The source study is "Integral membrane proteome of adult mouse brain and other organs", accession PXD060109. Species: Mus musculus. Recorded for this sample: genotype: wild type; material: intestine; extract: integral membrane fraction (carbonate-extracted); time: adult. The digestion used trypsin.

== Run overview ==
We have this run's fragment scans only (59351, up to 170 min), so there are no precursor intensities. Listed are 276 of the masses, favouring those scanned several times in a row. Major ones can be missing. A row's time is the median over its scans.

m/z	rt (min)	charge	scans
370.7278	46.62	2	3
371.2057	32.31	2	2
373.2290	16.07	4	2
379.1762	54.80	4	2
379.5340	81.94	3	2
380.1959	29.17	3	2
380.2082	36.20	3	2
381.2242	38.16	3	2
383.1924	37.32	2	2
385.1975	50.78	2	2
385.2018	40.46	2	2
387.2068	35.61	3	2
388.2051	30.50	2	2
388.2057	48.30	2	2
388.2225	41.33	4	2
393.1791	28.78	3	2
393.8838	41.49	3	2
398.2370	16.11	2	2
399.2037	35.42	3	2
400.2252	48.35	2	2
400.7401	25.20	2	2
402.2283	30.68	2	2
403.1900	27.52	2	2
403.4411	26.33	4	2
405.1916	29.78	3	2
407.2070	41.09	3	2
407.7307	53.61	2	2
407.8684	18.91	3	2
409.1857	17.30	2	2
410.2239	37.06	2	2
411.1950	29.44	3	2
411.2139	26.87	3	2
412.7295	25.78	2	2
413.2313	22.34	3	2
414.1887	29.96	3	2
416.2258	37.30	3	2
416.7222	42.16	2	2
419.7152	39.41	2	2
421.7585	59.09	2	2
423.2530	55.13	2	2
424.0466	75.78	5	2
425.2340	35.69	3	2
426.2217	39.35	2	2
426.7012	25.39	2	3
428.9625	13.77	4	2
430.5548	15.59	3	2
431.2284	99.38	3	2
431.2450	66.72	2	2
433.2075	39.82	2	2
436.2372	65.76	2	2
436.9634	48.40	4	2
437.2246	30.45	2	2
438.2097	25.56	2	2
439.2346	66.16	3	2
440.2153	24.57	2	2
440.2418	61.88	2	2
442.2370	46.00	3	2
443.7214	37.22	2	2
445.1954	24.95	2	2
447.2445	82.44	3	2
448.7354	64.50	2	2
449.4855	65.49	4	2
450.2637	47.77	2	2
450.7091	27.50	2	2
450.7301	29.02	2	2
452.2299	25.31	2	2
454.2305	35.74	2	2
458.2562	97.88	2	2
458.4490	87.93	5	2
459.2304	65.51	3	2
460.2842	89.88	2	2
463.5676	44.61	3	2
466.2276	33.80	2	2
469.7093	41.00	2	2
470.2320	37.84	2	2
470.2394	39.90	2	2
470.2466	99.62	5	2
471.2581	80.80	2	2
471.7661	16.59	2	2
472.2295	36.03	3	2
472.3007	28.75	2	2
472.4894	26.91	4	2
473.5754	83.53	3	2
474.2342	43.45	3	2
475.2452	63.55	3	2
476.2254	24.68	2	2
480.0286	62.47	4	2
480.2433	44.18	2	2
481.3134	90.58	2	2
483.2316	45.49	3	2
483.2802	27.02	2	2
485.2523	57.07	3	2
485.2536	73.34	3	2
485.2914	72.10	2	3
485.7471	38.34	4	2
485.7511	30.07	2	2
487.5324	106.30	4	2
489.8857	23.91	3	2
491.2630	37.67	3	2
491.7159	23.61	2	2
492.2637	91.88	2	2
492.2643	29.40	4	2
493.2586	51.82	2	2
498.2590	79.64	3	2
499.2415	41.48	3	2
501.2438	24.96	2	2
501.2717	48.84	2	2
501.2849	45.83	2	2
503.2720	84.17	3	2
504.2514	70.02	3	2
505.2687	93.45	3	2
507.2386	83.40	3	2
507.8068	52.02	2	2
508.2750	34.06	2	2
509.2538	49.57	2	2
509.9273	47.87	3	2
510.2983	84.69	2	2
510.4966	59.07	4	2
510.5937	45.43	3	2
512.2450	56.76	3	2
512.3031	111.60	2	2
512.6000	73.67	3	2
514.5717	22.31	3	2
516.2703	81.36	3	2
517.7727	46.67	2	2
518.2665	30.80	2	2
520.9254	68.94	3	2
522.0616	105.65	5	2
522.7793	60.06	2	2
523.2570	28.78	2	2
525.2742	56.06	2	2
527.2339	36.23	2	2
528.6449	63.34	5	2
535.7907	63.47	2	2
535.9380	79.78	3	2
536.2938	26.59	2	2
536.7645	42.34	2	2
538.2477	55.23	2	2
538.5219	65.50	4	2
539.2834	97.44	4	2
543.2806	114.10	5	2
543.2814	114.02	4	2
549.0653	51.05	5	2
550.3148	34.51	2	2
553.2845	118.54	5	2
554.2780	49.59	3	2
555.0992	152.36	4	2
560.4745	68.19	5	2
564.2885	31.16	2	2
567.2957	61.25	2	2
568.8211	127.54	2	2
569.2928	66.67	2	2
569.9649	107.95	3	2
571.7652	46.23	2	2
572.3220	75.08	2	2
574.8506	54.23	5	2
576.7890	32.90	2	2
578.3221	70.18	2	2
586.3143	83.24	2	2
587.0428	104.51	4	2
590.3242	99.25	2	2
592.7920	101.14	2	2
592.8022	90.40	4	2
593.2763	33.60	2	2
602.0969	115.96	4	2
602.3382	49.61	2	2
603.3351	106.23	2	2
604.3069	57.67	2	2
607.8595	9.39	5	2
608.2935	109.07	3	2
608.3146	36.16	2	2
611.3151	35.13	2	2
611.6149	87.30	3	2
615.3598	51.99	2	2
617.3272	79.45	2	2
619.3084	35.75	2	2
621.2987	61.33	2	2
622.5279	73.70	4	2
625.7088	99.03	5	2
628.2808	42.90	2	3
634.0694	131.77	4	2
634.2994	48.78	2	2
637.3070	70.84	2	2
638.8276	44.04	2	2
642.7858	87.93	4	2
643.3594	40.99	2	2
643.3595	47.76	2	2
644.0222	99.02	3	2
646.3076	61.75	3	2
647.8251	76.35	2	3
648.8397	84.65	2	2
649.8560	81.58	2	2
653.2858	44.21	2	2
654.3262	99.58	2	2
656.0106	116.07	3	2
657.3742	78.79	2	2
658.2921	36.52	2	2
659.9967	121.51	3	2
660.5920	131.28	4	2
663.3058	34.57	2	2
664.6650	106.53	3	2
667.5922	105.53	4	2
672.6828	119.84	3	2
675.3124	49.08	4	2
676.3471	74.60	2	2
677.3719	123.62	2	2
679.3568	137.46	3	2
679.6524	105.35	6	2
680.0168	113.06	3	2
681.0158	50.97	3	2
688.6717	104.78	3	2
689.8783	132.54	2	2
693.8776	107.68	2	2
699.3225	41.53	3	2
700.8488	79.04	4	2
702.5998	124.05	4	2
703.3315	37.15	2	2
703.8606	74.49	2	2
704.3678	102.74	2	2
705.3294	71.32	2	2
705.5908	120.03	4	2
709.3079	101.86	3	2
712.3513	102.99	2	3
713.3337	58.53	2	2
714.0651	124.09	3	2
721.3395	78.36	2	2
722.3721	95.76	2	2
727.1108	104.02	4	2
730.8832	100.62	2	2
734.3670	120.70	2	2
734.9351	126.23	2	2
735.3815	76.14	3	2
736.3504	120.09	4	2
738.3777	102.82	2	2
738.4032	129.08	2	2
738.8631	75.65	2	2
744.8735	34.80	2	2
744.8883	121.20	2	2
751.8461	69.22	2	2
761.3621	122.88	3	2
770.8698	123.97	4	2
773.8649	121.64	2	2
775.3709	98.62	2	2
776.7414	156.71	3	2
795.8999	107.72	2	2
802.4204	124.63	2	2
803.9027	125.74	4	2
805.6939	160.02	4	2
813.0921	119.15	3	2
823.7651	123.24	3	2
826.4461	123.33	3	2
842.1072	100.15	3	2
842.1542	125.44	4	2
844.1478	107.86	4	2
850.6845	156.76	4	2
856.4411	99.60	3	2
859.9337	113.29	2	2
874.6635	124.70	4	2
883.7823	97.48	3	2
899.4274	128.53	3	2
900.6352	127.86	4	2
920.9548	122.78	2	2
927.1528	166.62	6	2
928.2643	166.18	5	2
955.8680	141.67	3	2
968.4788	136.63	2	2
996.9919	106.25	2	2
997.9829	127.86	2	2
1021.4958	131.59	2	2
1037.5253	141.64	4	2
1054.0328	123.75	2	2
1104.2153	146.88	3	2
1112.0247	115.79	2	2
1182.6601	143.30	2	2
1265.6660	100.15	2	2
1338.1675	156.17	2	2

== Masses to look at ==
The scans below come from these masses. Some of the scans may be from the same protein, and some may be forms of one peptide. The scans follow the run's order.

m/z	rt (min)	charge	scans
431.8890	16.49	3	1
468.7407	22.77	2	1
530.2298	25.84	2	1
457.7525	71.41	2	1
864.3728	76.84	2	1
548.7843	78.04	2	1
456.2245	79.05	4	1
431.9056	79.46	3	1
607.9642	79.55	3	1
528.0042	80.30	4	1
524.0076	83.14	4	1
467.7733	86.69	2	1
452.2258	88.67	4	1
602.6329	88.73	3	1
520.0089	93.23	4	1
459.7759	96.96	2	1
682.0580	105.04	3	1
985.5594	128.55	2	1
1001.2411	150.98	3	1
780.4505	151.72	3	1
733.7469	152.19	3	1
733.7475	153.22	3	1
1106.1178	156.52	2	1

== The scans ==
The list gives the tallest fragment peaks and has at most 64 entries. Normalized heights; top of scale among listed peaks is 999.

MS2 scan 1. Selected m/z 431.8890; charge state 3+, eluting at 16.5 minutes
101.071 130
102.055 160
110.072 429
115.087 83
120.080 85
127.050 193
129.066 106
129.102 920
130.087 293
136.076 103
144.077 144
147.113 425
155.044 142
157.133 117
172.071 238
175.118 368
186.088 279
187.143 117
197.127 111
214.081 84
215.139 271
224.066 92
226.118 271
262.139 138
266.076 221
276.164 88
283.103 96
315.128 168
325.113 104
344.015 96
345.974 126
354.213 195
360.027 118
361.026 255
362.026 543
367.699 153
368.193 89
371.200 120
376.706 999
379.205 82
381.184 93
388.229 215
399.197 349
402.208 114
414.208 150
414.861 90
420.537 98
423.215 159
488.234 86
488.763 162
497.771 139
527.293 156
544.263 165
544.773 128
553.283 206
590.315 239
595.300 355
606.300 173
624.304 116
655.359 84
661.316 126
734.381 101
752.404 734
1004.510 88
First choice: NGQELPQKHDK
ID confidence: firm, 99%
From: T-cell surface glycoprotein CD3 epsilon chain (Cd3e, P22646)
Assigned peaks: imm. Q (101.071); imm. E (102.055); imm. H (110.072); y1-H2O (129.102); y1-NH3 (130.087); a2 (144.077); y1 (147.113); b2-NH3 (155.044); b2 (172.071); int GQ (186.088); int PQ (226.118); y2 (262.139); b3-NH3 (283.103); int GQE (315.128); int PQK (354.213); y6-H2O++ (367.699); y6-NH3++ (368.193); y6++ (376.706); y3-H2O (381.184); y3 (399.197); y8-H2O++ (488.763); y8++ (497.771); y4 (527.293); y9-NH3++ (553.283); y10++ (590.315); int PQKHD (606.300); y5 (655.359); y6 (752.404)

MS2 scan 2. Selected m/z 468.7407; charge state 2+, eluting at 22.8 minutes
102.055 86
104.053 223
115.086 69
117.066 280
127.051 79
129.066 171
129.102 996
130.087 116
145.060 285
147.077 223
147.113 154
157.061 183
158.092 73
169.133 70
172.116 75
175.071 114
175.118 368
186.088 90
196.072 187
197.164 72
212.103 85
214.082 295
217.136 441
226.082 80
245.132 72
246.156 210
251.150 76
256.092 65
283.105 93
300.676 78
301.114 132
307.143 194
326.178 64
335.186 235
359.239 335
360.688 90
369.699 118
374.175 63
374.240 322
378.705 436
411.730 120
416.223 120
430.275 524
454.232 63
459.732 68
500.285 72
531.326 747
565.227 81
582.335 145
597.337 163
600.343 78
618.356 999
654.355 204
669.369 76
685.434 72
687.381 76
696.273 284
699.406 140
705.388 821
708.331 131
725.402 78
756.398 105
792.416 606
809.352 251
First choice: GSSSSTALAR
ID confidence: firm, 99%
From: Mitochondrial amidoxime reducing component 2 (Mtarc2, Q922Q1)
Assigned peaks: a2 (117.066); b2-H2O (127.051); b2 (145.060); int SS-CO (147.077); int SS-H2O (157.061); y1-NH3 (158.092); int SS (175.071); y1 (175.118); b3-H2O (214.082); y2 (246.156); y6-H2O++ (300.676); b4-H2O (301.114); y3 (359.239); y4 (430.275); parent-H2O++ (459.732); y5 (531.326); y6-H2O (600.343); y6 (618.356); y7-H2O (687.381); y7 (705.388); y8 (792.416)

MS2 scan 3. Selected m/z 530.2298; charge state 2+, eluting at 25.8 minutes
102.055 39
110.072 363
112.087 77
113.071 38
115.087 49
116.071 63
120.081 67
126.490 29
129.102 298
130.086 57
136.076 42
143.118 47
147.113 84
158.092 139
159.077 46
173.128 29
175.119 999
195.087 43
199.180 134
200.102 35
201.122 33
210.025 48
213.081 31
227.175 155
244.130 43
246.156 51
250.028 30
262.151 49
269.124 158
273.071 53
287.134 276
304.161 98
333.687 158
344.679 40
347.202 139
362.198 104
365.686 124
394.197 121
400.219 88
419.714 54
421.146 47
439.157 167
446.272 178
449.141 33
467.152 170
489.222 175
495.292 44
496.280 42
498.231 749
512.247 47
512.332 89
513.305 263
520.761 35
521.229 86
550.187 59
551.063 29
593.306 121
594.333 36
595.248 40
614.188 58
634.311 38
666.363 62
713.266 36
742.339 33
First choice: (fo)-EDGHM(ox)VTAR
ID confidence: good, 90%
From: Mitochondrial amidoxime reducing component 2 (Mtarc2, Q922Q1)
Assigned peaks: imm. E (102.055); imm. H (110.072); imm. R-NH3 (112.087); y1-NH3 (158.092); y1 (175.119); y2 (246.156); b2 (273.071); y6-CH4SO++ (333.687); y3 (347.202); y7-CH4SO++ (362.198); y6++ (365.686); y7++ (394.197); a4 (439.157); y4 (446.272); b4-H2O (449.141); b4 (467.152); parent-CH4SO++ (498.231); parent-H2O++ (521.229); b5-CH4SO (550.187); y5 (593.306); b5 (614.188); y6-CH4SO (666.363)

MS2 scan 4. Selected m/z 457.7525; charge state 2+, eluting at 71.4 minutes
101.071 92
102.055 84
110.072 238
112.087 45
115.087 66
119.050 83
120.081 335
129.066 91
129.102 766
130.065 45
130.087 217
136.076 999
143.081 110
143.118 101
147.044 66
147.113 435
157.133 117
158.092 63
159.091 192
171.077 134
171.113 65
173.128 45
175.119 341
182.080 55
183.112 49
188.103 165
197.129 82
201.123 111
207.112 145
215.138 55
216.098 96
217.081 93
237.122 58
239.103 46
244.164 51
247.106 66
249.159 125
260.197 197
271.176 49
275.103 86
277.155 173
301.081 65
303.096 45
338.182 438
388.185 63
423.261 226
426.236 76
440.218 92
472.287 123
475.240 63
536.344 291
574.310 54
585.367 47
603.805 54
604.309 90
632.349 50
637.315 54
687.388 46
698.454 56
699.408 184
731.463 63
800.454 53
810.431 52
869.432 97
First choice: NTYLYLK
ID confidence: firm, 99%
From: T-cell surface glycoprotein CD3 epsilon chain (Cd3e, P22646)
Assigned peaks: y1-H2O (129.102); y1-NH3 (130.087); imm. Y (136.076); y1 (147.113); a2 (188.103); b2 (216.098); y2 (260.197); y3 (423.261); int YLY (440.218); y4 (536.344); y5 (699.408); y6 (800.454)

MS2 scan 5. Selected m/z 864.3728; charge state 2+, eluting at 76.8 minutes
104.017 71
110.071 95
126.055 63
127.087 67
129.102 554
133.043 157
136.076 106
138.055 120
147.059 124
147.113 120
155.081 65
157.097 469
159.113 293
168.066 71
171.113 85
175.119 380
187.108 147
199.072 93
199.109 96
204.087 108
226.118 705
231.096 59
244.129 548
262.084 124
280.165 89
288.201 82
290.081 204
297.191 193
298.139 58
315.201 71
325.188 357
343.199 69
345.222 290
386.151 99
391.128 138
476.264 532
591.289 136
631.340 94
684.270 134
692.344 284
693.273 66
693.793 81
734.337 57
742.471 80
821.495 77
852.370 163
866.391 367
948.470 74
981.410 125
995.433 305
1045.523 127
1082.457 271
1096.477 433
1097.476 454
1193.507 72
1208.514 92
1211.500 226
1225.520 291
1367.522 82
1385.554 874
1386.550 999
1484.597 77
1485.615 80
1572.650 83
First choice: GVSVC(cam)ETEC(pam)TDMGLR
ID confidence: good, 90%
From: Mitochondrial amidoxime reducing component 2 (Mtarc2, Q922Q1)
Assigned peaks: a2 (129.102); imm. C(cam) (133.043); b2 (157.097); int VS-CO (159.113); int GL (171.113); y1 (175.119); int VS (187.108); b3-H2O (226.118); int ET (231.096); b3 (244.129); int C(cam)E-CO (262.084); y2 (288.201); int C(cam)E (290.081); a4 (315.201); b4-H2O (325.188); b4 (343.199); y3 (345.222); int C(cam)ET (391.128); y4 (476.264); y5 (591.289); y11-H2O++ (684.270); y6 (692.344); y11++ (693.273); y7 (866.391); y8 (995.433); y9 (1096.477); y9 13C (1097.476); y10-NH3 (1208.514); y10 (1225.520); y11-H2O (1367.522); y11 (1385.554); y11 13C (1386.550); y12 (1484.597)

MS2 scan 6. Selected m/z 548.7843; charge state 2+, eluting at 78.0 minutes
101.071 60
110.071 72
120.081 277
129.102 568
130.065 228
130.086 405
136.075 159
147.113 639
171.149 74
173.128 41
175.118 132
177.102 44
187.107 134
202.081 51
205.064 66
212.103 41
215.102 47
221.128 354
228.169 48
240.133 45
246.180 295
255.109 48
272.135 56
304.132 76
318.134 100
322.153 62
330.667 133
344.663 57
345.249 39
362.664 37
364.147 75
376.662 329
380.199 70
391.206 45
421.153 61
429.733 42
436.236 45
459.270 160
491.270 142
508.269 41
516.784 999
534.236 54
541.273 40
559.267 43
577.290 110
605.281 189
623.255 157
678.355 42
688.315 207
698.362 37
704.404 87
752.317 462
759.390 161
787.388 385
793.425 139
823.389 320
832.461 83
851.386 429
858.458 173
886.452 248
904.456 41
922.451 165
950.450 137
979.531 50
First choice: DRFWM(ox)VVK
ID confidence: firm, 99%
From: Mitochondrial amidoxime reducing component 2 (Mtarc2, Q922Q1)
Assigned peaks: imm. F (120.081); y1-H2O (129.102); y1-NH3 (130.086); y1 (147.113); y2-H2O (228.169); y2 (246.180); b2-NH3 (255.109); b2 (272.135); y3 (345.249); b5++ (376.662); a3 (391.206); y7-CH4SO++ (459.270); y7++ (491.270); parent-CH4SO++ (516.784); a4 (577.290); b4 (605.281); b5-CH4SO (688.315); b5 (752.317); b6-CH4SO (787.388); a6 (823.389); b6 (851.386); b7-CH4SO (886.452); b7 (950.450)
Probable second peptide in the scan: TFDVSNFQNSSIKR, 3+, precursor 548.28. Ions: y1 (175.118); b3 (364.147); y6 (704.404); y7 (832.461); y8 (979.531)

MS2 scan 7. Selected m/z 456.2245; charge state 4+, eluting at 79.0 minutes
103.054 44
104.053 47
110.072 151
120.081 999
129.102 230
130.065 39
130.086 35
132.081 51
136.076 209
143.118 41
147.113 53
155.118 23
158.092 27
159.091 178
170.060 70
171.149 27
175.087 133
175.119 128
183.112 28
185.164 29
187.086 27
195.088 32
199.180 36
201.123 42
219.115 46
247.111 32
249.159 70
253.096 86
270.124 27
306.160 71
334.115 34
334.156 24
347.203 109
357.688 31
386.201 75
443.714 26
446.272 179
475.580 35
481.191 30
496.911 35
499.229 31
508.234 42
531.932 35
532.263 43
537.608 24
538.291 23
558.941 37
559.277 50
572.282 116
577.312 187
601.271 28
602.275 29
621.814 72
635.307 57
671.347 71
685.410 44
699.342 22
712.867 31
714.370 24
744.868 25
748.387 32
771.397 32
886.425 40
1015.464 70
Relative to scan 3, this peptide measures about 762.42 Da heavier. Shared peaks include scan 3's y1, y3 and y4.
First choice: FWM(ox)VVKEDGHMVTAR
ID confidence: firm, 99%
From: Mitochondrial amidoxime reducing component 2 (Mtarc2, Q922Q1)
Assigned peaks: imm. M (104.053); imm. H (110.072); imm. F (120.081); y1-NH3 (158.092); imm. W (159.091); y1 (175.119); int VT-H2O (183.112); int GH (195.088); int VT (201.123); int M(ox)V-CO (219.115); int M(ox)V (247.111); a2 (306.160); b2 (334.156); y3 (347.203); y6++ (357.688); y7++ (386.201); y8++ (443.714); y4 (446.272); b3 (481.191); y13+++ (496.911); y9-H2O++ (499.229); y9++ (508.234); y14+++ (558.941); y14+++ 13C (559.277); y10++ (572.282); y5 (577.312); y11++ (621.814); y12++ (671.347); y13-CH4SO++ (712.867); y6 (714.370); y13++ (744.868); y7 (771.397); y8 (886.425); y9 (1015.464)

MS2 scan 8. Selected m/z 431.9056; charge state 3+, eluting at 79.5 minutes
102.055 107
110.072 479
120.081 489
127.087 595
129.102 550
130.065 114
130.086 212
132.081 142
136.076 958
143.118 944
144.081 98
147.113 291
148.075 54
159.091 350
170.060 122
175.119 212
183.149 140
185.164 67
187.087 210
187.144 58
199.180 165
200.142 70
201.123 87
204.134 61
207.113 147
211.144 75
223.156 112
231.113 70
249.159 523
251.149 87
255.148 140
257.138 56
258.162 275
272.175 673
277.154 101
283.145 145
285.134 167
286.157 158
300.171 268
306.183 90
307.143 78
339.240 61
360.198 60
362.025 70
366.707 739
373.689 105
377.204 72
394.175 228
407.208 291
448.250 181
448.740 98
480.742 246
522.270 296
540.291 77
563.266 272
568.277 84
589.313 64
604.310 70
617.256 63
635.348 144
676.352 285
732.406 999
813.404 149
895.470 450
First choice: VWIYPIKSC(cam)K
ID confidence: firm, 98%
From: Mitochondrial amidoxime reducing component 2 (Mtarc2, Q922Q1)
Assigned peaks: y1-H2O (129.102); y1-NH3 (130.086); imm. Y (136.076); y1 (147.113); imm. W (159.091); a2 (258.162); b2 (286.157); y2 (307.143); int PIK (339.240); y6++ (366.707); y3 (394.175); y4 (522.270); y9-NH3++ (589.313); y5 (635.348); y6 (732.406); y7 (895.470)

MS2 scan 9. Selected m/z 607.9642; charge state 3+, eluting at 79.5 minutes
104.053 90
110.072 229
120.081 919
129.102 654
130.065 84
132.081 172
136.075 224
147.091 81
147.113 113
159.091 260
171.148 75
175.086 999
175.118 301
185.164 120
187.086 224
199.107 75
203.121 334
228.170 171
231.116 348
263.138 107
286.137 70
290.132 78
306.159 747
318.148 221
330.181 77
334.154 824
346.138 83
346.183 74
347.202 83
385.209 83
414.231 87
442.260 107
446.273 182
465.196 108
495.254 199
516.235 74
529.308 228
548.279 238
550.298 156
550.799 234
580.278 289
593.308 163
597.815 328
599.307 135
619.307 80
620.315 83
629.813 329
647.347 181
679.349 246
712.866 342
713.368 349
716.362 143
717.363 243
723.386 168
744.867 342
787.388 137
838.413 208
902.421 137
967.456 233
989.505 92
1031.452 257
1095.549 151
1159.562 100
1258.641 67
The same neutral mass as scan 7, at another charge. A modification may sit on another residue here, which would move the fragments between the two sites. The peaks in common include that scan's b2, y1, y3, y4 and y13++.
First choice: FWMVVKEDGHM(ox)VTAR
ID confidence: firm, 99%
From: Mitochondrial amidoxime reducing component 2 (Mtarc2, Q922Q1)
Assigned peaks: imm. M (104.053); imm. H (110.072); imm. F (120.081); imm. W (159.091); y1 (175.118); int MV-CO (203.121); int VK (228.170); int MV (231.116); a2 (306.159); y3-NH3 (330.181); b2 (334.154); y3 (347.202); y4 (446.273); b3 (465.196); y9++ (516.235); y5-CH4SO (529.308); y10-CH4SO++ (548.279); y10++ (580.278); y5 (593.308); y11-CH4SO++ (597.815); y11++ (629.813); y12-CH4SO++ (647.347); y12++ (679.349); y13-CH4SO++ (712.866); y13-CH4SO++ 13C (713.368); y7-CH4SO (723.386); y13++ (744.867); y7 (787.388); y8-CH4SO (838.413); y8 (902.421); y9-CH4SO (967.456); y9 (1031.452); y10-CH4SO (1095.549); y10 (1159.562); y11 (1258.641)

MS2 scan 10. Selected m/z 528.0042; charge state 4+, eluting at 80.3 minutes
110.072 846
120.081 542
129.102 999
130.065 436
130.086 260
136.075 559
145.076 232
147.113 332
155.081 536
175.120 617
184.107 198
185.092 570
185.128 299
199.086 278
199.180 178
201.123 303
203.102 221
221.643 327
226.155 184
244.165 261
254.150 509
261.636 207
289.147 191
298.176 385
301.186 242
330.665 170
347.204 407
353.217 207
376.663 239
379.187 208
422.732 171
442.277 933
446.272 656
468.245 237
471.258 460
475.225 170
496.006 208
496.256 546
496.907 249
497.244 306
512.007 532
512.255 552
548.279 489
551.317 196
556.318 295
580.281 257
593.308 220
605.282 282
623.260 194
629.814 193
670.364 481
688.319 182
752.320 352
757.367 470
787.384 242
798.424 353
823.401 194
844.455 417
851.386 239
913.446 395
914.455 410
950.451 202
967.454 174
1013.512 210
Against scan 9, this peptide measures about 287.12 Da heavier. The peaks in common include that scan's y1, y3, y4, y5, y7, y10++ and y11++. Moved by the same mass: that scan's b3 to 752.320 (b5 here).
First choice: DRFWM(ox)VVKEDGHM(ox)VTAR
ID confidence: firm, 99%
From: Mitochondrial amidoxime reducing component 2 (Mtarc2, Q922Q1)
Assigned peaks: imm. H (110.072); imm. F (120.081); y1 (175.120); y3 (347.204); b5++ (376.663); y4 (446.272); parent-CH4SO++++ (512.007); parent-CH4SO++++ 13C (512.255); y10-CH4SO++ (548.279); y10++ (580.281); y5 (593.308); b4 (605.282); y11++ (629.814); b5-CH4SO (688.319); b5 (752.320); y7 (787.384); b6 (851.386); b7 (950.451); y9-CH4SO (967.454)
Probable second peptide in the scan: TTLPGVVDGANNPGIR, 3+, precursor 527.62. Ions: b2 (203.102); y4 (442.277); y5 (556.318); y6 (670.364); y8 (798.424); y9 (913.446)

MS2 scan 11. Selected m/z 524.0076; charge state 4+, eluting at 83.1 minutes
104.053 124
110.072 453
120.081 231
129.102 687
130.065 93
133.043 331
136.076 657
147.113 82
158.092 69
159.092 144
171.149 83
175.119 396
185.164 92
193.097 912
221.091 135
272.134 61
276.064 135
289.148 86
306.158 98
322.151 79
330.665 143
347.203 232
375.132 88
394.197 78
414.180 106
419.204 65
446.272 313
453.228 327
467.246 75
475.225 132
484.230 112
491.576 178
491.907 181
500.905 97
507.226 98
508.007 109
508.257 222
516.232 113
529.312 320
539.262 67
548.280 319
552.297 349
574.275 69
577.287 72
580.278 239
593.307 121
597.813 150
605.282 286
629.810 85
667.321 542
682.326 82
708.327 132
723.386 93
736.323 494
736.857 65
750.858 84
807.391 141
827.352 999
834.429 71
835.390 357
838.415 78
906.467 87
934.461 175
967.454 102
Against scan 10, the neutral mass is about 15.99 Da lighter. Shared peaks include that scan's b4, y1, y3, y4, y5, y10++ and y11++. Moved by the same mass: that scan's b5 to 736.323, b6 to 835.390, b7 to 934.461.
First choice: DRFWMVVKEDGHM(ox)VTAR
ID confidence: firm, 99%
From: Mitochondrial amidoxime reducing component 2 (Mtarc2, Q922Q1)
Assigned peaks: imm. M (104.053); imm. H (110.072); imm. F (120.081); y1-NH3 (158.092); imm. W (159.092); y1 (175.119); b2 (272.134); y3 (347.203); y7++ (394.197); b3 (419.204); y4 (446.272); y9-CH4SO++ (484.230); b12+++ (500.905); y9-H2O++ (507.226); parent-CH4SO++++ (508.007); parent-CH4SO++++ 13C (508.257); y9++ (516.232); y5-CH4SO (529.312); y10-CH4SO++ (548.280); a4 (577.287); y10++ (580.278); y5 (593.307); y11-CH4SO++ (597.813); b4 (605.282); y11++ (629.810); b11++ (682.326); a5 (708.327); y7-CH4SO (723.386); b5 (736.323); b12++ (750.858); a6 (807.391); b6 (835.390); y8-CH4SO (838.415); a7 (906.467); b7 (934.461); y9-CH4SO (967.454)
Probable second peptide in the scan: GYC(cam)DVFMR, 2+, precursor 524.22. Ions: b2 (221.091); y2 (306.158); y3 (453.228); y4 (552.297); y5 (667.321); y6 (827.352)

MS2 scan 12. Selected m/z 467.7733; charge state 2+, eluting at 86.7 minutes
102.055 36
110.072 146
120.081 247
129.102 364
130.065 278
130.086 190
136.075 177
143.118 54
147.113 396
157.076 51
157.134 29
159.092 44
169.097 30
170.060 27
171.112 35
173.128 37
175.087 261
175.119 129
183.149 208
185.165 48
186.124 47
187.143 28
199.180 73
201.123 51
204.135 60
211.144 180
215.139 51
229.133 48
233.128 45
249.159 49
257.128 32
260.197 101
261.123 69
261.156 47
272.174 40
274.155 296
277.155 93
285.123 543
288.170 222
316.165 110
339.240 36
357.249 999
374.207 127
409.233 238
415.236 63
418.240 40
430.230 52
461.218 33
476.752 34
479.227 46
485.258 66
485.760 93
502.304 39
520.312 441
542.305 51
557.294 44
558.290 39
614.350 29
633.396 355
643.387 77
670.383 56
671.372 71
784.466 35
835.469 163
First choice: VW(ox)IYPIK
ID confidence: good, 90%
From: Mitochondrial amidoxime reducing component 2 (Mtarc2, Q922Q1)
Assigned peaks: y1-H2O (129.102); y1-NH3 (130.086); imm. Y (136.075); y1 (147.113); imm. W (159.092); y2 (260.197); a2 (274.155); y3-H2O (339.240); y3 (357.249); int IYP (374.207); b3 (415.236); y6++ (418.240); int W(ox)IY (479.227); y4-H2O (502.304); y4 (520.312); y5 (633.396); y6 (835.469)

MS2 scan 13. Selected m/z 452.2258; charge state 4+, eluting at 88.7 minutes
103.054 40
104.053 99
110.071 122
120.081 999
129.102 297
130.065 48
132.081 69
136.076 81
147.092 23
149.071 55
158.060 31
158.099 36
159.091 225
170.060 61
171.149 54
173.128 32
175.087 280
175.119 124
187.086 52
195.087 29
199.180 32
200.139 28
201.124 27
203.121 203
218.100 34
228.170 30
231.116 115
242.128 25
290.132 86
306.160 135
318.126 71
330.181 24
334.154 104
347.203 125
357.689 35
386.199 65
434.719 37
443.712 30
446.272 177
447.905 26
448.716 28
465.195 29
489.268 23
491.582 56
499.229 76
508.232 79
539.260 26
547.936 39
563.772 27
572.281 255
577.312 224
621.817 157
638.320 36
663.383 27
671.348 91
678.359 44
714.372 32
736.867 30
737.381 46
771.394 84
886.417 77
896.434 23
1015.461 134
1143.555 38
Relative to scan 7, this peptide measures about 15.99 Da lighter. The peaks in common include that scan's y7++, y8, y8++, y9, y9++, y10++, y11++ and y12++. Moved by the same mass, divided by the ion's charge: scan 7's b3 to 465.195, y13++ to 736.867, y13+++ to 491.582.
First choice: FWMVVKEDGHMVTAR
ID confidence: firm, 99%
From: Mitochondrial amidoxime reducing component 2 (Mtarc2, Q922Q1)
Assigned peaks: imm. M (104.053); imm. H (110.071); imm. F (120.081); imm. W (159.091); int VT-CO (173.128); y1 (175.119); int GH (195.087); int VT (201.124); int MV-CO (203.121); int VK (228.170); int MV (231.116); int WM-CO (290.132); a2 (306.160); int WM (318.126); int MVV (330.181); b2 (334.154); y3 (347.203); y6++ (357.689); y7++ (386.199); y8++ (443.712); y4 (446.272); y12+++ (447.905); b3 (465.195); y13+++ (491.582); y9-H2O++ (499.229); y9++ (508.232); y10-NH3++ (563.772); y10++ (572.281); y5 (577.312); y11++ (621.817); y12++ (671.348); y6 (714.372); y13++ (736.867); y7 (771.394); y8 (886.417); y9 (1015.461); y10 (1143.555)

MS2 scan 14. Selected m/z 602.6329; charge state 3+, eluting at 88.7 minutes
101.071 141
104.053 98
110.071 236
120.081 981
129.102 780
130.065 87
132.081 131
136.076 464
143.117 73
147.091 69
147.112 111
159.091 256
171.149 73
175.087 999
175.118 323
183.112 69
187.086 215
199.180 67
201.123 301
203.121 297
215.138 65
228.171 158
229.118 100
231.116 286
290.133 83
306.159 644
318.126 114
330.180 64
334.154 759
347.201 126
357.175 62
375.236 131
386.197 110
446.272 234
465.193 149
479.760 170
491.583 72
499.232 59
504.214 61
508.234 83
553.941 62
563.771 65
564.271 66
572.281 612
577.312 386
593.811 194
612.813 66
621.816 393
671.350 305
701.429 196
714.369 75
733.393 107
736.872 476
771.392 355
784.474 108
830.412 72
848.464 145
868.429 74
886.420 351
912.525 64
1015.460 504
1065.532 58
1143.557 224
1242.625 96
Same neutral mass as scan 13, in a different charge state and at about the same time. Shared peaks include scan 13's y9, y9++, y10, y10++, y11++, y12++, y13++ and y13+++.
First choice: FWMVVKEDGHMVTAR
ID confidence: firm, 99%
From: Mitochondrial amidoxime reducing component 2 (Mtarc2, Q922Q1)
Assigned peaks: imm. M (104.053); imm. H (110.071); imm. F (120.081); imm. W (159.091); y1 (175.118); int VT-H2O (183.112); int VT (201.123); int MV-CO (203.121); int VK (228.171); int MV (231.116); int WM-CO (290.133); a2 (306.159); int WM (318.126); y3-NH3 (330.180); b2 (334.154); y3 (347.201); y7++ (386.197); y4 (446.272); b3 (465.193); y13+++ (491.583); y9-H2O++ (499.232); y9++ (508.234); y10-NH3++ (563.771); y10-NH3++ 13C (564.271); y10++ (572.281); y5 (577.312); y11-H2O++ (612.813); y11++ (621.816); y12++ (671.350); y6 (714.369); y13++ (736.872); y7 (771.392); y8 (886.420); y9 (1015.460); y10 (1143.557); y11 (1242.625)

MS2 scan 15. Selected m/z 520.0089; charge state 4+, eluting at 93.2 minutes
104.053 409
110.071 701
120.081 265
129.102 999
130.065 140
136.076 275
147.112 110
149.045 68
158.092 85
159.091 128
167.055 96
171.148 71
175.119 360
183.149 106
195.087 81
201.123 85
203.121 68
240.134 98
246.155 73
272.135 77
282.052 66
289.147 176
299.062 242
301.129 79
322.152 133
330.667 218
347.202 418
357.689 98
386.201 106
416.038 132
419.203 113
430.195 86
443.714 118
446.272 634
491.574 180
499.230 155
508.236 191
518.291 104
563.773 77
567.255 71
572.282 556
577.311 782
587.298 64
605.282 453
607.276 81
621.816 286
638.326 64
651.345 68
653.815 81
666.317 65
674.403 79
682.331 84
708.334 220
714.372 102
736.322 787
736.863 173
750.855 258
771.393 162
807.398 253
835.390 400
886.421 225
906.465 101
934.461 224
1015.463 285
Relative to scan 11, the neutral mass is about 15.99 Da lighter. The peaks in common include scan 11's b5, b6, b7, b11++, b12++, y1, y3 and y4. Moved by the same mass, divided by the ion's charge: that scan's y5 to 577.311, y7++ to 386.201, y9++ to 508.236, y10++ to 572.282, y11++ to 621.816.
First choice: DRFWMVVKEDGHMVTAR
ID confidence: firm, 99%
From: Mitochondrial amidoxime reducing component 2 (Mtarc2, Q922Q1)
Assigned peaks: imm. M (104.053); imm. H (110.071); imm. F (120.081); y1-NH3 (158.092); imm. W (159.091); y1 (175.119); int GH (195.087); int VT (201.123); y2 (246.155); b2 (272.135); y3 (347.202); y6++ (357.689); y7++ (386.201); b3 (419.203); int KEDG (430.195); y8++ (443.714); y4 (446.272); y9-H2O++ (499.230); y9++ (508.236); y10-NH3++ (563.773); y10++ (572.282); y5 (577.311); b9-H2O++ (587.298); b4 (605.282); y11++ (621.816); b10++ (653.815); b11++ (682.331); y6 (714.372); b5 (736.322); y13++ (736.863); b12++ (750.855); y7 (771.393); a6 (807.398); b6 (835.390); y8 (886.421); a7 (906.465); b7 (934.461); y9 (1015.463)

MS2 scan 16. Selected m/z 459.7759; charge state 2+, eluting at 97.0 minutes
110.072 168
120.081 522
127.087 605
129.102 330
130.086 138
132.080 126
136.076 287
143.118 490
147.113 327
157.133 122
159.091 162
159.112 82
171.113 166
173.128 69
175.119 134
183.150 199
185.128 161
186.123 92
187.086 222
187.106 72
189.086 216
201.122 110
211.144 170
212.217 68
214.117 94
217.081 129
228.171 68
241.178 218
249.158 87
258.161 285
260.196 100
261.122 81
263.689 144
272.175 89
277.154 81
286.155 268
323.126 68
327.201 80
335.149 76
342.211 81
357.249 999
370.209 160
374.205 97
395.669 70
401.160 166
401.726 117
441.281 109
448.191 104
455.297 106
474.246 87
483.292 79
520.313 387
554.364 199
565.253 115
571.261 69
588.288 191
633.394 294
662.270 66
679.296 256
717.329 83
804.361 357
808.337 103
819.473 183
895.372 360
Compared with scan 12, this peptide measures about 15.99 Da lighter. Recurring here: scan 12's y1, y2, y3, y4 and y5. Moved by the same mass: scan 12's y6 to 819.473.
First choice: VWIYPIK
ID confidence: firm, 99%
From: Mitochondrial amidoxime reducing component 2 (Mtarc2, Q922Q1)
Assigned peaks: y1-H2O (129.102); y1-NH3 (130.086); imm. Y (136.076); y1 (147.113); imm. W (159.091); a2 (258.161); y2 (260.196); b2 (286.155); y3 (357.249); int IYP (374.205); y6-NH3++ (401.726); y4 (520.313); y5 (633.394); y6 (819.473)

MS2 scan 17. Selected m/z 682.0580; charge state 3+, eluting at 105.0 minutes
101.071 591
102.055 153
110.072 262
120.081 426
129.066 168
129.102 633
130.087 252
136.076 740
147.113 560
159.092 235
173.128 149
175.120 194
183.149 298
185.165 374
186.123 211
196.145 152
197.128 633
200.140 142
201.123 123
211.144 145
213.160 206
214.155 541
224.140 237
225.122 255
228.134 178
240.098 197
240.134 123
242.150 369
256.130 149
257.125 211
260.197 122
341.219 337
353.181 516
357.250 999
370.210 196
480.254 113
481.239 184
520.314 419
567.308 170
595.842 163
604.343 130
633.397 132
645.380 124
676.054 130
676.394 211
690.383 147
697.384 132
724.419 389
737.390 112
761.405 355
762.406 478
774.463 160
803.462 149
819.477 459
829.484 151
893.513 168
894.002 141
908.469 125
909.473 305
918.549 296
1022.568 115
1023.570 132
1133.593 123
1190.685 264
Relative to scan 16, the neutral mass is about 1125.61 Da heavier. Shared peaks include scan 16's y1, y2, y3, y4, y5 and y6.
First choice: QLQQVGTVSK(cam)VWIYPIK
ID confidence: fair, 75%
From: Mitochondrial amidoxime reducing component 2 (Mtarc2, Q922Q1), if the peptide is right
Assigned peaks: a1 (101.071); y1-H2O (129.102); y1-NH3 (130.087); imm. Y (136.076); y1 (147.113); imm. W (159.092); int TV-CO (173.128); int PI-CO (183.149); int QV-CO (200.140); int TV (201.123); int PI (211.144); a2 (214.155); b2-H2O (224.140); b2-NH3 (225.122); int QV (228.134); b2 (242.150); int QQ (257.125); y2 (260.197); b3-NH3 (353.181); y3 (357.250); b3 (370.210); b4-H2O (480.254); b4-NH3 (481.239); y4 (520.314); b11-H2O++ (604.343); y5 (633.397); y10++ (645.380); parent-H2O+++ (676.054); parent-H2O+++ 13C (676.394); b12-H2O++ (697.384); y12++ (724.419); b7-H2O (737.390); y6 (819.477); y7 (918.549); y9 (1190.685)

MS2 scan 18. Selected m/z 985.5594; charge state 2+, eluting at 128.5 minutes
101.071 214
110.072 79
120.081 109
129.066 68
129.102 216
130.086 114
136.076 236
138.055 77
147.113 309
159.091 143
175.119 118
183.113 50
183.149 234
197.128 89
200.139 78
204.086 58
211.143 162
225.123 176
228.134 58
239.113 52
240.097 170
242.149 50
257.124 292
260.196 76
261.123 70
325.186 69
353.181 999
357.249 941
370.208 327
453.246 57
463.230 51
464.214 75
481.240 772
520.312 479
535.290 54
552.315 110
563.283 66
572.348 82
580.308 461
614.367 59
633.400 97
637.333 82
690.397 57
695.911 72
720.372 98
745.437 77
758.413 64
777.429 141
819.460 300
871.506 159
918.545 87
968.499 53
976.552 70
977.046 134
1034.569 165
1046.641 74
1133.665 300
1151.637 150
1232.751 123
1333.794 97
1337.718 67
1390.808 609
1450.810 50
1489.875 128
Compared with scan 16, the neutral mass is about 1051.57 Da heavier. Recurring here: scan 16's y1, y2, y3, y4 and y5. Shifted by that mass: scan 16's b2 to 1337.718 (b12 here).
First choice: (pyro)-QLQQVGTVSKVWIYPIK
ID confidence: firm, 99%
From: Mitochondrial amidoxime reducing component 2 (Mtarc2, Q922Q1)
Assigned peaks: imm. Q (101.071); y1-H2O (129.102); y1-NH3 (130.086); imm. Y (136.076); y1 (147.113); imm. W (159.091); int PI-CO (183.149); a2 (197.128); int QV-CO (200.139); int PI (211.143); b2 (225.123); int QV (228.134); int LQ (242.149); int QQ (257.124); y2 (260.196); int YP (261.123); a3 (325.186); b3 (353.181); y3 (357.249); int LQQ (370.208); a4 (453.246); b4-H2O (463.230); b4-NH3 (464.214); b4 (481.240); y4 (520.312); a5 (552.315); b5-NH3 (563.283); b5 (580.308); y5 (633.400); b6 (637.333); y12++ (695.911); b7-H2O (720.372); y13++ (745.437); y7 (918.545); parent-H2O++ (976.552); parent-NH3++ (977.046); b10-H2O (1034.569); y8 (1046.641); y9 (1133.665); b11 (1151.637); y10 (1232.751); y11 (1333.794); b12 (1337.718); y12 (1390.808); b13 (1450.810); y13 (1489.875)

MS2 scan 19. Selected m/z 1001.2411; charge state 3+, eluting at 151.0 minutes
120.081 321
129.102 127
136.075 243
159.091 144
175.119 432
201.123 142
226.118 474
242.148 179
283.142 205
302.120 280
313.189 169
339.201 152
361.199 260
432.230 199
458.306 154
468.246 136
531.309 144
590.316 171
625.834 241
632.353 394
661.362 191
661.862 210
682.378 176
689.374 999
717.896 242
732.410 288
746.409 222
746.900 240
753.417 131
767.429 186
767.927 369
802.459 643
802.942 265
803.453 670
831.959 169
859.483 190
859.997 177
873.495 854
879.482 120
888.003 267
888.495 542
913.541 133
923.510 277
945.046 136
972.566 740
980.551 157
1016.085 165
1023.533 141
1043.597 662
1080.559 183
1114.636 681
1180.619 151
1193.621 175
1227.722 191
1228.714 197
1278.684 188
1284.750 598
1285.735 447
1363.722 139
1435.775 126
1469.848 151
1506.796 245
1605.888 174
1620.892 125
First choice: LGLPGQPRSTWLGVAALGLAAVALGTVAWR
ID confidence: firm, 98%
From: Mitochondrial amidoxime reducing component 2 (Mtarc2, Q922Q1)
Assigned peaks: imm. W (159.091); y1 (175.119); int TV (201.123); int QP (226.118); int VAA (242.148); int PGQ (283.142); int AALG (313.189); y2 (361.199); y3 (432.230); y4 (531.309); y5 (632.353); b13++ (682.378); y6 (689.374); b15++ (767.429); y7 (802.459); b16++ (802.942); b17++ (859.483); y8 (873.495); b18-NH3++ (879.482); b18++ (888.003); b9-H2O (888.495); y9 (972.566); y10 (1043.597); y11 (1114.636); y12 (1227.722); y13 (1284.750); b27++ (1285.735)

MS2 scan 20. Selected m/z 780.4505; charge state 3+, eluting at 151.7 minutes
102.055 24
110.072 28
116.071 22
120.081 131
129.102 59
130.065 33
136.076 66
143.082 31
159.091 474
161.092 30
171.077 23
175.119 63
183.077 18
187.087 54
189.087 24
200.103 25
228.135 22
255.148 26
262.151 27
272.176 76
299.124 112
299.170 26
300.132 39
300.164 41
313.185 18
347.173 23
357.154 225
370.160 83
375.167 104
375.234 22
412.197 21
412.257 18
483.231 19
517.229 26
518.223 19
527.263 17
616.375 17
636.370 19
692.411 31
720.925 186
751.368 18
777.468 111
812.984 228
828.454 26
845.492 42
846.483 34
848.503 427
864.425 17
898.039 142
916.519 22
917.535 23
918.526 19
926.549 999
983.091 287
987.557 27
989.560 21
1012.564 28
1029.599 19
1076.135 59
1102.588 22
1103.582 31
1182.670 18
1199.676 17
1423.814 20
First choice: STWLGVAALGLAAVALGTVAWRR
ID confidence: firm, 99%
From: Mitochondrial amidoxime reducing component 2 (Mtarc2, Q922Q1) (or a close relative)
Assigned peaks: int AA (143.082); imm. W (159.091); a2 (161.092); b2-H2O (171.077); y1 (175.119); b2 (189.087); int GVA (228.135); int GVAA (299.170); int AALG (313.185); a3 (347.173); b3-H2O (357.154); b3 (375.167); b5-H2O (527.263); y13++ (692.411); y14++ (720.925); y15++ (777.468); y16++ (812.984); y7-NH3 (828.454); y17++ (848.503); y18++ (898.039); y19++ (926.549); y20++ (983.091); y9-NH3 (1012.564); y9 (1029.599); y21++ (1076.135); y11-NH3 (1182.670); y14-NH3 (1423.814)

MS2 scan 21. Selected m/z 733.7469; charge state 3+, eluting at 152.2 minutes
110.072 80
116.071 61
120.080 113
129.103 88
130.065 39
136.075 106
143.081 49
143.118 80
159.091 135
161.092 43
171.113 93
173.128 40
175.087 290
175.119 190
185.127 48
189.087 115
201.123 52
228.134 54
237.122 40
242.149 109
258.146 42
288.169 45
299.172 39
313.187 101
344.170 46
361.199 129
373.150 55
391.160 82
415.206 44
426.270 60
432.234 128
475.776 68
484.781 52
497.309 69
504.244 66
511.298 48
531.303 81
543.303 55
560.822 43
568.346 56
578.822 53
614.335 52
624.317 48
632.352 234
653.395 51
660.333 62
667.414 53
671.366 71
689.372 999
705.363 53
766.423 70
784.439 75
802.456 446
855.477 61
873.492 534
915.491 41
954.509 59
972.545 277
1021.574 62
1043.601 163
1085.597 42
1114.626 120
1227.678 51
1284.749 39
Compared with scan 19, the neutral mass is about 802.48 Da lighter. The peaks in common include that scan's y4, y5, y6, y7, y8, y10, y11 and y13.
First choice: STW(ox)LGVAALGLAAVALGTVAWR
ID confidence: good, 90%
From: Mitochondrial amidoxime reducing component 2 (Mtarc2, Q922Q1) (or a close relative)
Assigned peaks: int AA (143.081); int LG-CO (143.118); imm. W (159.091); a2 (161.092); int LG (171.113); int TV-CO (173.128); y1 (175.119); int AL (185.127); b2 (189.087); int TV (201.123); int GVA (228.134); int VAA (242.149); int GTV (258.146); int GVAA (299.172); int AALG (313.187); y2-NH3 (344.170); y2 (361.199); b3-H2O (373.150); b3 (391.160); y3-NH3 (415.206); y3 (432.234); b4 (504.244); y4 (531.303); y5-H2O (614.335); y5 (632.352); b6 (660.333); y6-H2O (671.366); y6 (689.372); y7-H2O (784.439); y7 (802.456); y8-H2O (855.477); y8 (873.492); b9 (915.491); b10-H2O (954.509); y10 (1043.601); b11 (1085.597); y11 (1114.626); b13 (1227.678); y13 (1284.749)

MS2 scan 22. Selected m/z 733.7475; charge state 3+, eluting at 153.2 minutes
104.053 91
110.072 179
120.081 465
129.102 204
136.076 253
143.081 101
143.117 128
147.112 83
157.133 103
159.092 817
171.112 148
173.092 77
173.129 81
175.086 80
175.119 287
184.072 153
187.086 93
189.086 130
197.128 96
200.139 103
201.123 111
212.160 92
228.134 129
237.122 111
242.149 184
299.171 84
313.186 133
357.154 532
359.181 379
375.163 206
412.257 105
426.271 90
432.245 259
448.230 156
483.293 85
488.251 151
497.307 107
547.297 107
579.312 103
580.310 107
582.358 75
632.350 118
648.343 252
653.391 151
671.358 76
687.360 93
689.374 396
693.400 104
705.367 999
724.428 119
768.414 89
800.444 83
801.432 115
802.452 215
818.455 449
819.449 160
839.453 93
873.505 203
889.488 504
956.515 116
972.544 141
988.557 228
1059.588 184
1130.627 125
Relative to scan 20, this peptide measures about 140.11 Da lighter. Shared peaks include scan 20's b2, b3 and y1. Moved by the same mass: that scan's y9 to 889.488 (y8 here).
First choice: STWLGVAALGLAAVALGTVAW(ox)R
ID confidence: fair, 75%
From: Mitochondrial amidoxime reducing component 2 (Mtarc2, Q922Q1) (or a close relative), if the peptide is right
Assigned peaks: int AA (143.081); int LG-CO (143.117); imm. W (159.092); int LG (171.112); int TV-CO (173.129); y1 (175.119); b2 (189.086); int TV (201.123); int GVA (228.134); int VAA (242.149); int GVAA (299.171); int AALG (313.186); b3-H2O (357.154); y2-H2O (359.181); b3 (375.163); y3 (448.230); b4 (488.251); y4 (547.297); y5 (648.343); y6-H2O (687.360); y6 (705.367); b8-H2O (768.414); y7-H2O (800.444); y7-NH3 (801.432); y7 (818.455); y8 (889.488); b10 (956.515); y9 (988.557); y10 (1059.588); y11 (1130.627)

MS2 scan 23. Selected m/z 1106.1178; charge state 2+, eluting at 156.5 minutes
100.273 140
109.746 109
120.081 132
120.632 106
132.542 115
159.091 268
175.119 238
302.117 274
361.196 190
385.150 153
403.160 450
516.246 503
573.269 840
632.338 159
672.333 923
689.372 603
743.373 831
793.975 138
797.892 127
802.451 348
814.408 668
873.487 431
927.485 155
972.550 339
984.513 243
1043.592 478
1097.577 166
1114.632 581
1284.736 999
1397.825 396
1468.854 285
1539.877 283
Against scan 21, the neutral mass is about 12.00 Da heavier. Shared peaks include scan 21's y1, y2, y6, y7, y8, y10, y11 and y13. Moved by the same mass: that scan's b3 to 403.160, b4 to 516.246, b6 to 672.333, b9 to 927.485.
First choice: (fo)-STWLGVAALGLAAVALGTVAWR
ID confidence: good, 85%
From: Mitochondrial amidoxime reducing component 2 (Mtarc2, Q922Q1) (or a close relative)
Assigned peaks: imm. W (159.091); y1 (175.119); y2 (361.196); b3-H2O (385.150); b3 (403.160); b4 (516.246); b5 (573.269); b6 (672.333); y6 (689.372); b7 (743.373); y7 (802.451); b8 (814.408); y8 (873.487); b9 (927.485); y9 (972.550); b10 (984.513); y10 (1043.592); y11 (1114.632); y13 (1284.736); y14 (1397.825); y15 (1468.854); y16 (1539.877)

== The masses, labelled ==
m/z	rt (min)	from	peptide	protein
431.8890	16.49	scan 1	NGQELPQKHDK	Cd3e
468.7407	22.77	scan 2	GSSSSTALAR	Mtarc2
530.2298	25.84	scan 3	(fo)-EDGHM(ox)VTAR	Mtarc2
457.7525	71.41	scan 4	NTYLYLK	Cd3e
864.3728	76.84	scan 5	GVSVC(cam)ETEC(pam)TDMGLR	Mtarc2
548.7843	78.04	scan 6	DRFWM(ox)VVK	Mtarc2
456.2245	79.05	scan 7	FWM(ox)VVKEDGHMVTAR	Mtarc2
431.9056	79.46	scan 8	VWIYPIKSC(cam)K	Mtarc2
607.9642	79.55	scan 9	FWMVVKEDGHM(ox)VTAR	Mtarc2
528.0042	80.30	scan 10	DRFWM(ox)VVKEDGHM(ox)VTAR	Mtarc2
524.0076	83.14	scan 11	DRFWMVVKEDGHM(ox)VTAR	Mtarc2
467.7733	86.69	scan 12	VW(ox)IYPIK	Mtarc2
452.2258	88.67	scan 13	FWMVVKEDGHMVTAR	Mtarc2
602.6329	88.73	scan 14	FWMVVKEDGHMVTAR	Mtarc2
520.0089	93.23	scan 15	DRFWMVVKEDGHMVTAR	Mtarc2
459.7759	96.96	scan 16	VWIYPIK	Mtarc2
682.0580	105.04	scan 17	QLQQVGTVSK(cam)VWIYPIK (uncertain)	Mtarc2, if the peptide is right
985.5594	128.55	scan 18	(pyro)-QLQQVGTVSKVWIYPIK	Mtarc2
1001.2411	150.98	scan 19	LGLPGQPRSTWLGVAALGLAAVALGTVAWR	Mtarc2
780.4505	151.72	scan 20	STWLGVAALGLAAVALGTVAWRR	Mtarc2 (or a close relative)
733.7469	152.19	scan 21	STW(ox)LGVAALGLAAVALGTVAWR	Mtarc2 (or a close relative)
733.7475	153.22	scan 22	STWLGVAALGLAAVALGTVAW(ox)R (uncertain)	Mtarc2 (or a close relative), if the peptide is right
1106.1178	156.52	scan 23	(fo)-STWLGVAALGLAAVALGTVAWR	Mtarc2 (or a close relative)

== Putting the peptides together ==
- Scans 1 and 4: 2 peptides of T-cell surface glycoprotein CD3 epsilon chain (Cd3e, P22646). These scans cover residues 55-65 and 91-97 of its 189 residues.
- Scans 2, 3, 5, 6, 7, 8, 9, 10, 11, 12, 13, 14, 15, 16, 18, 19, 20, 21 and 23: 12 peptides of Mitochondrial amidoxime reducing component 2 (Mtarc2, Q922Q1). These scans cover residues 2-42, 50-84 and 90-106 of its 338 residues. 2 of the peptides could also come from a close relative. Scans 17 and 22 may belong here too.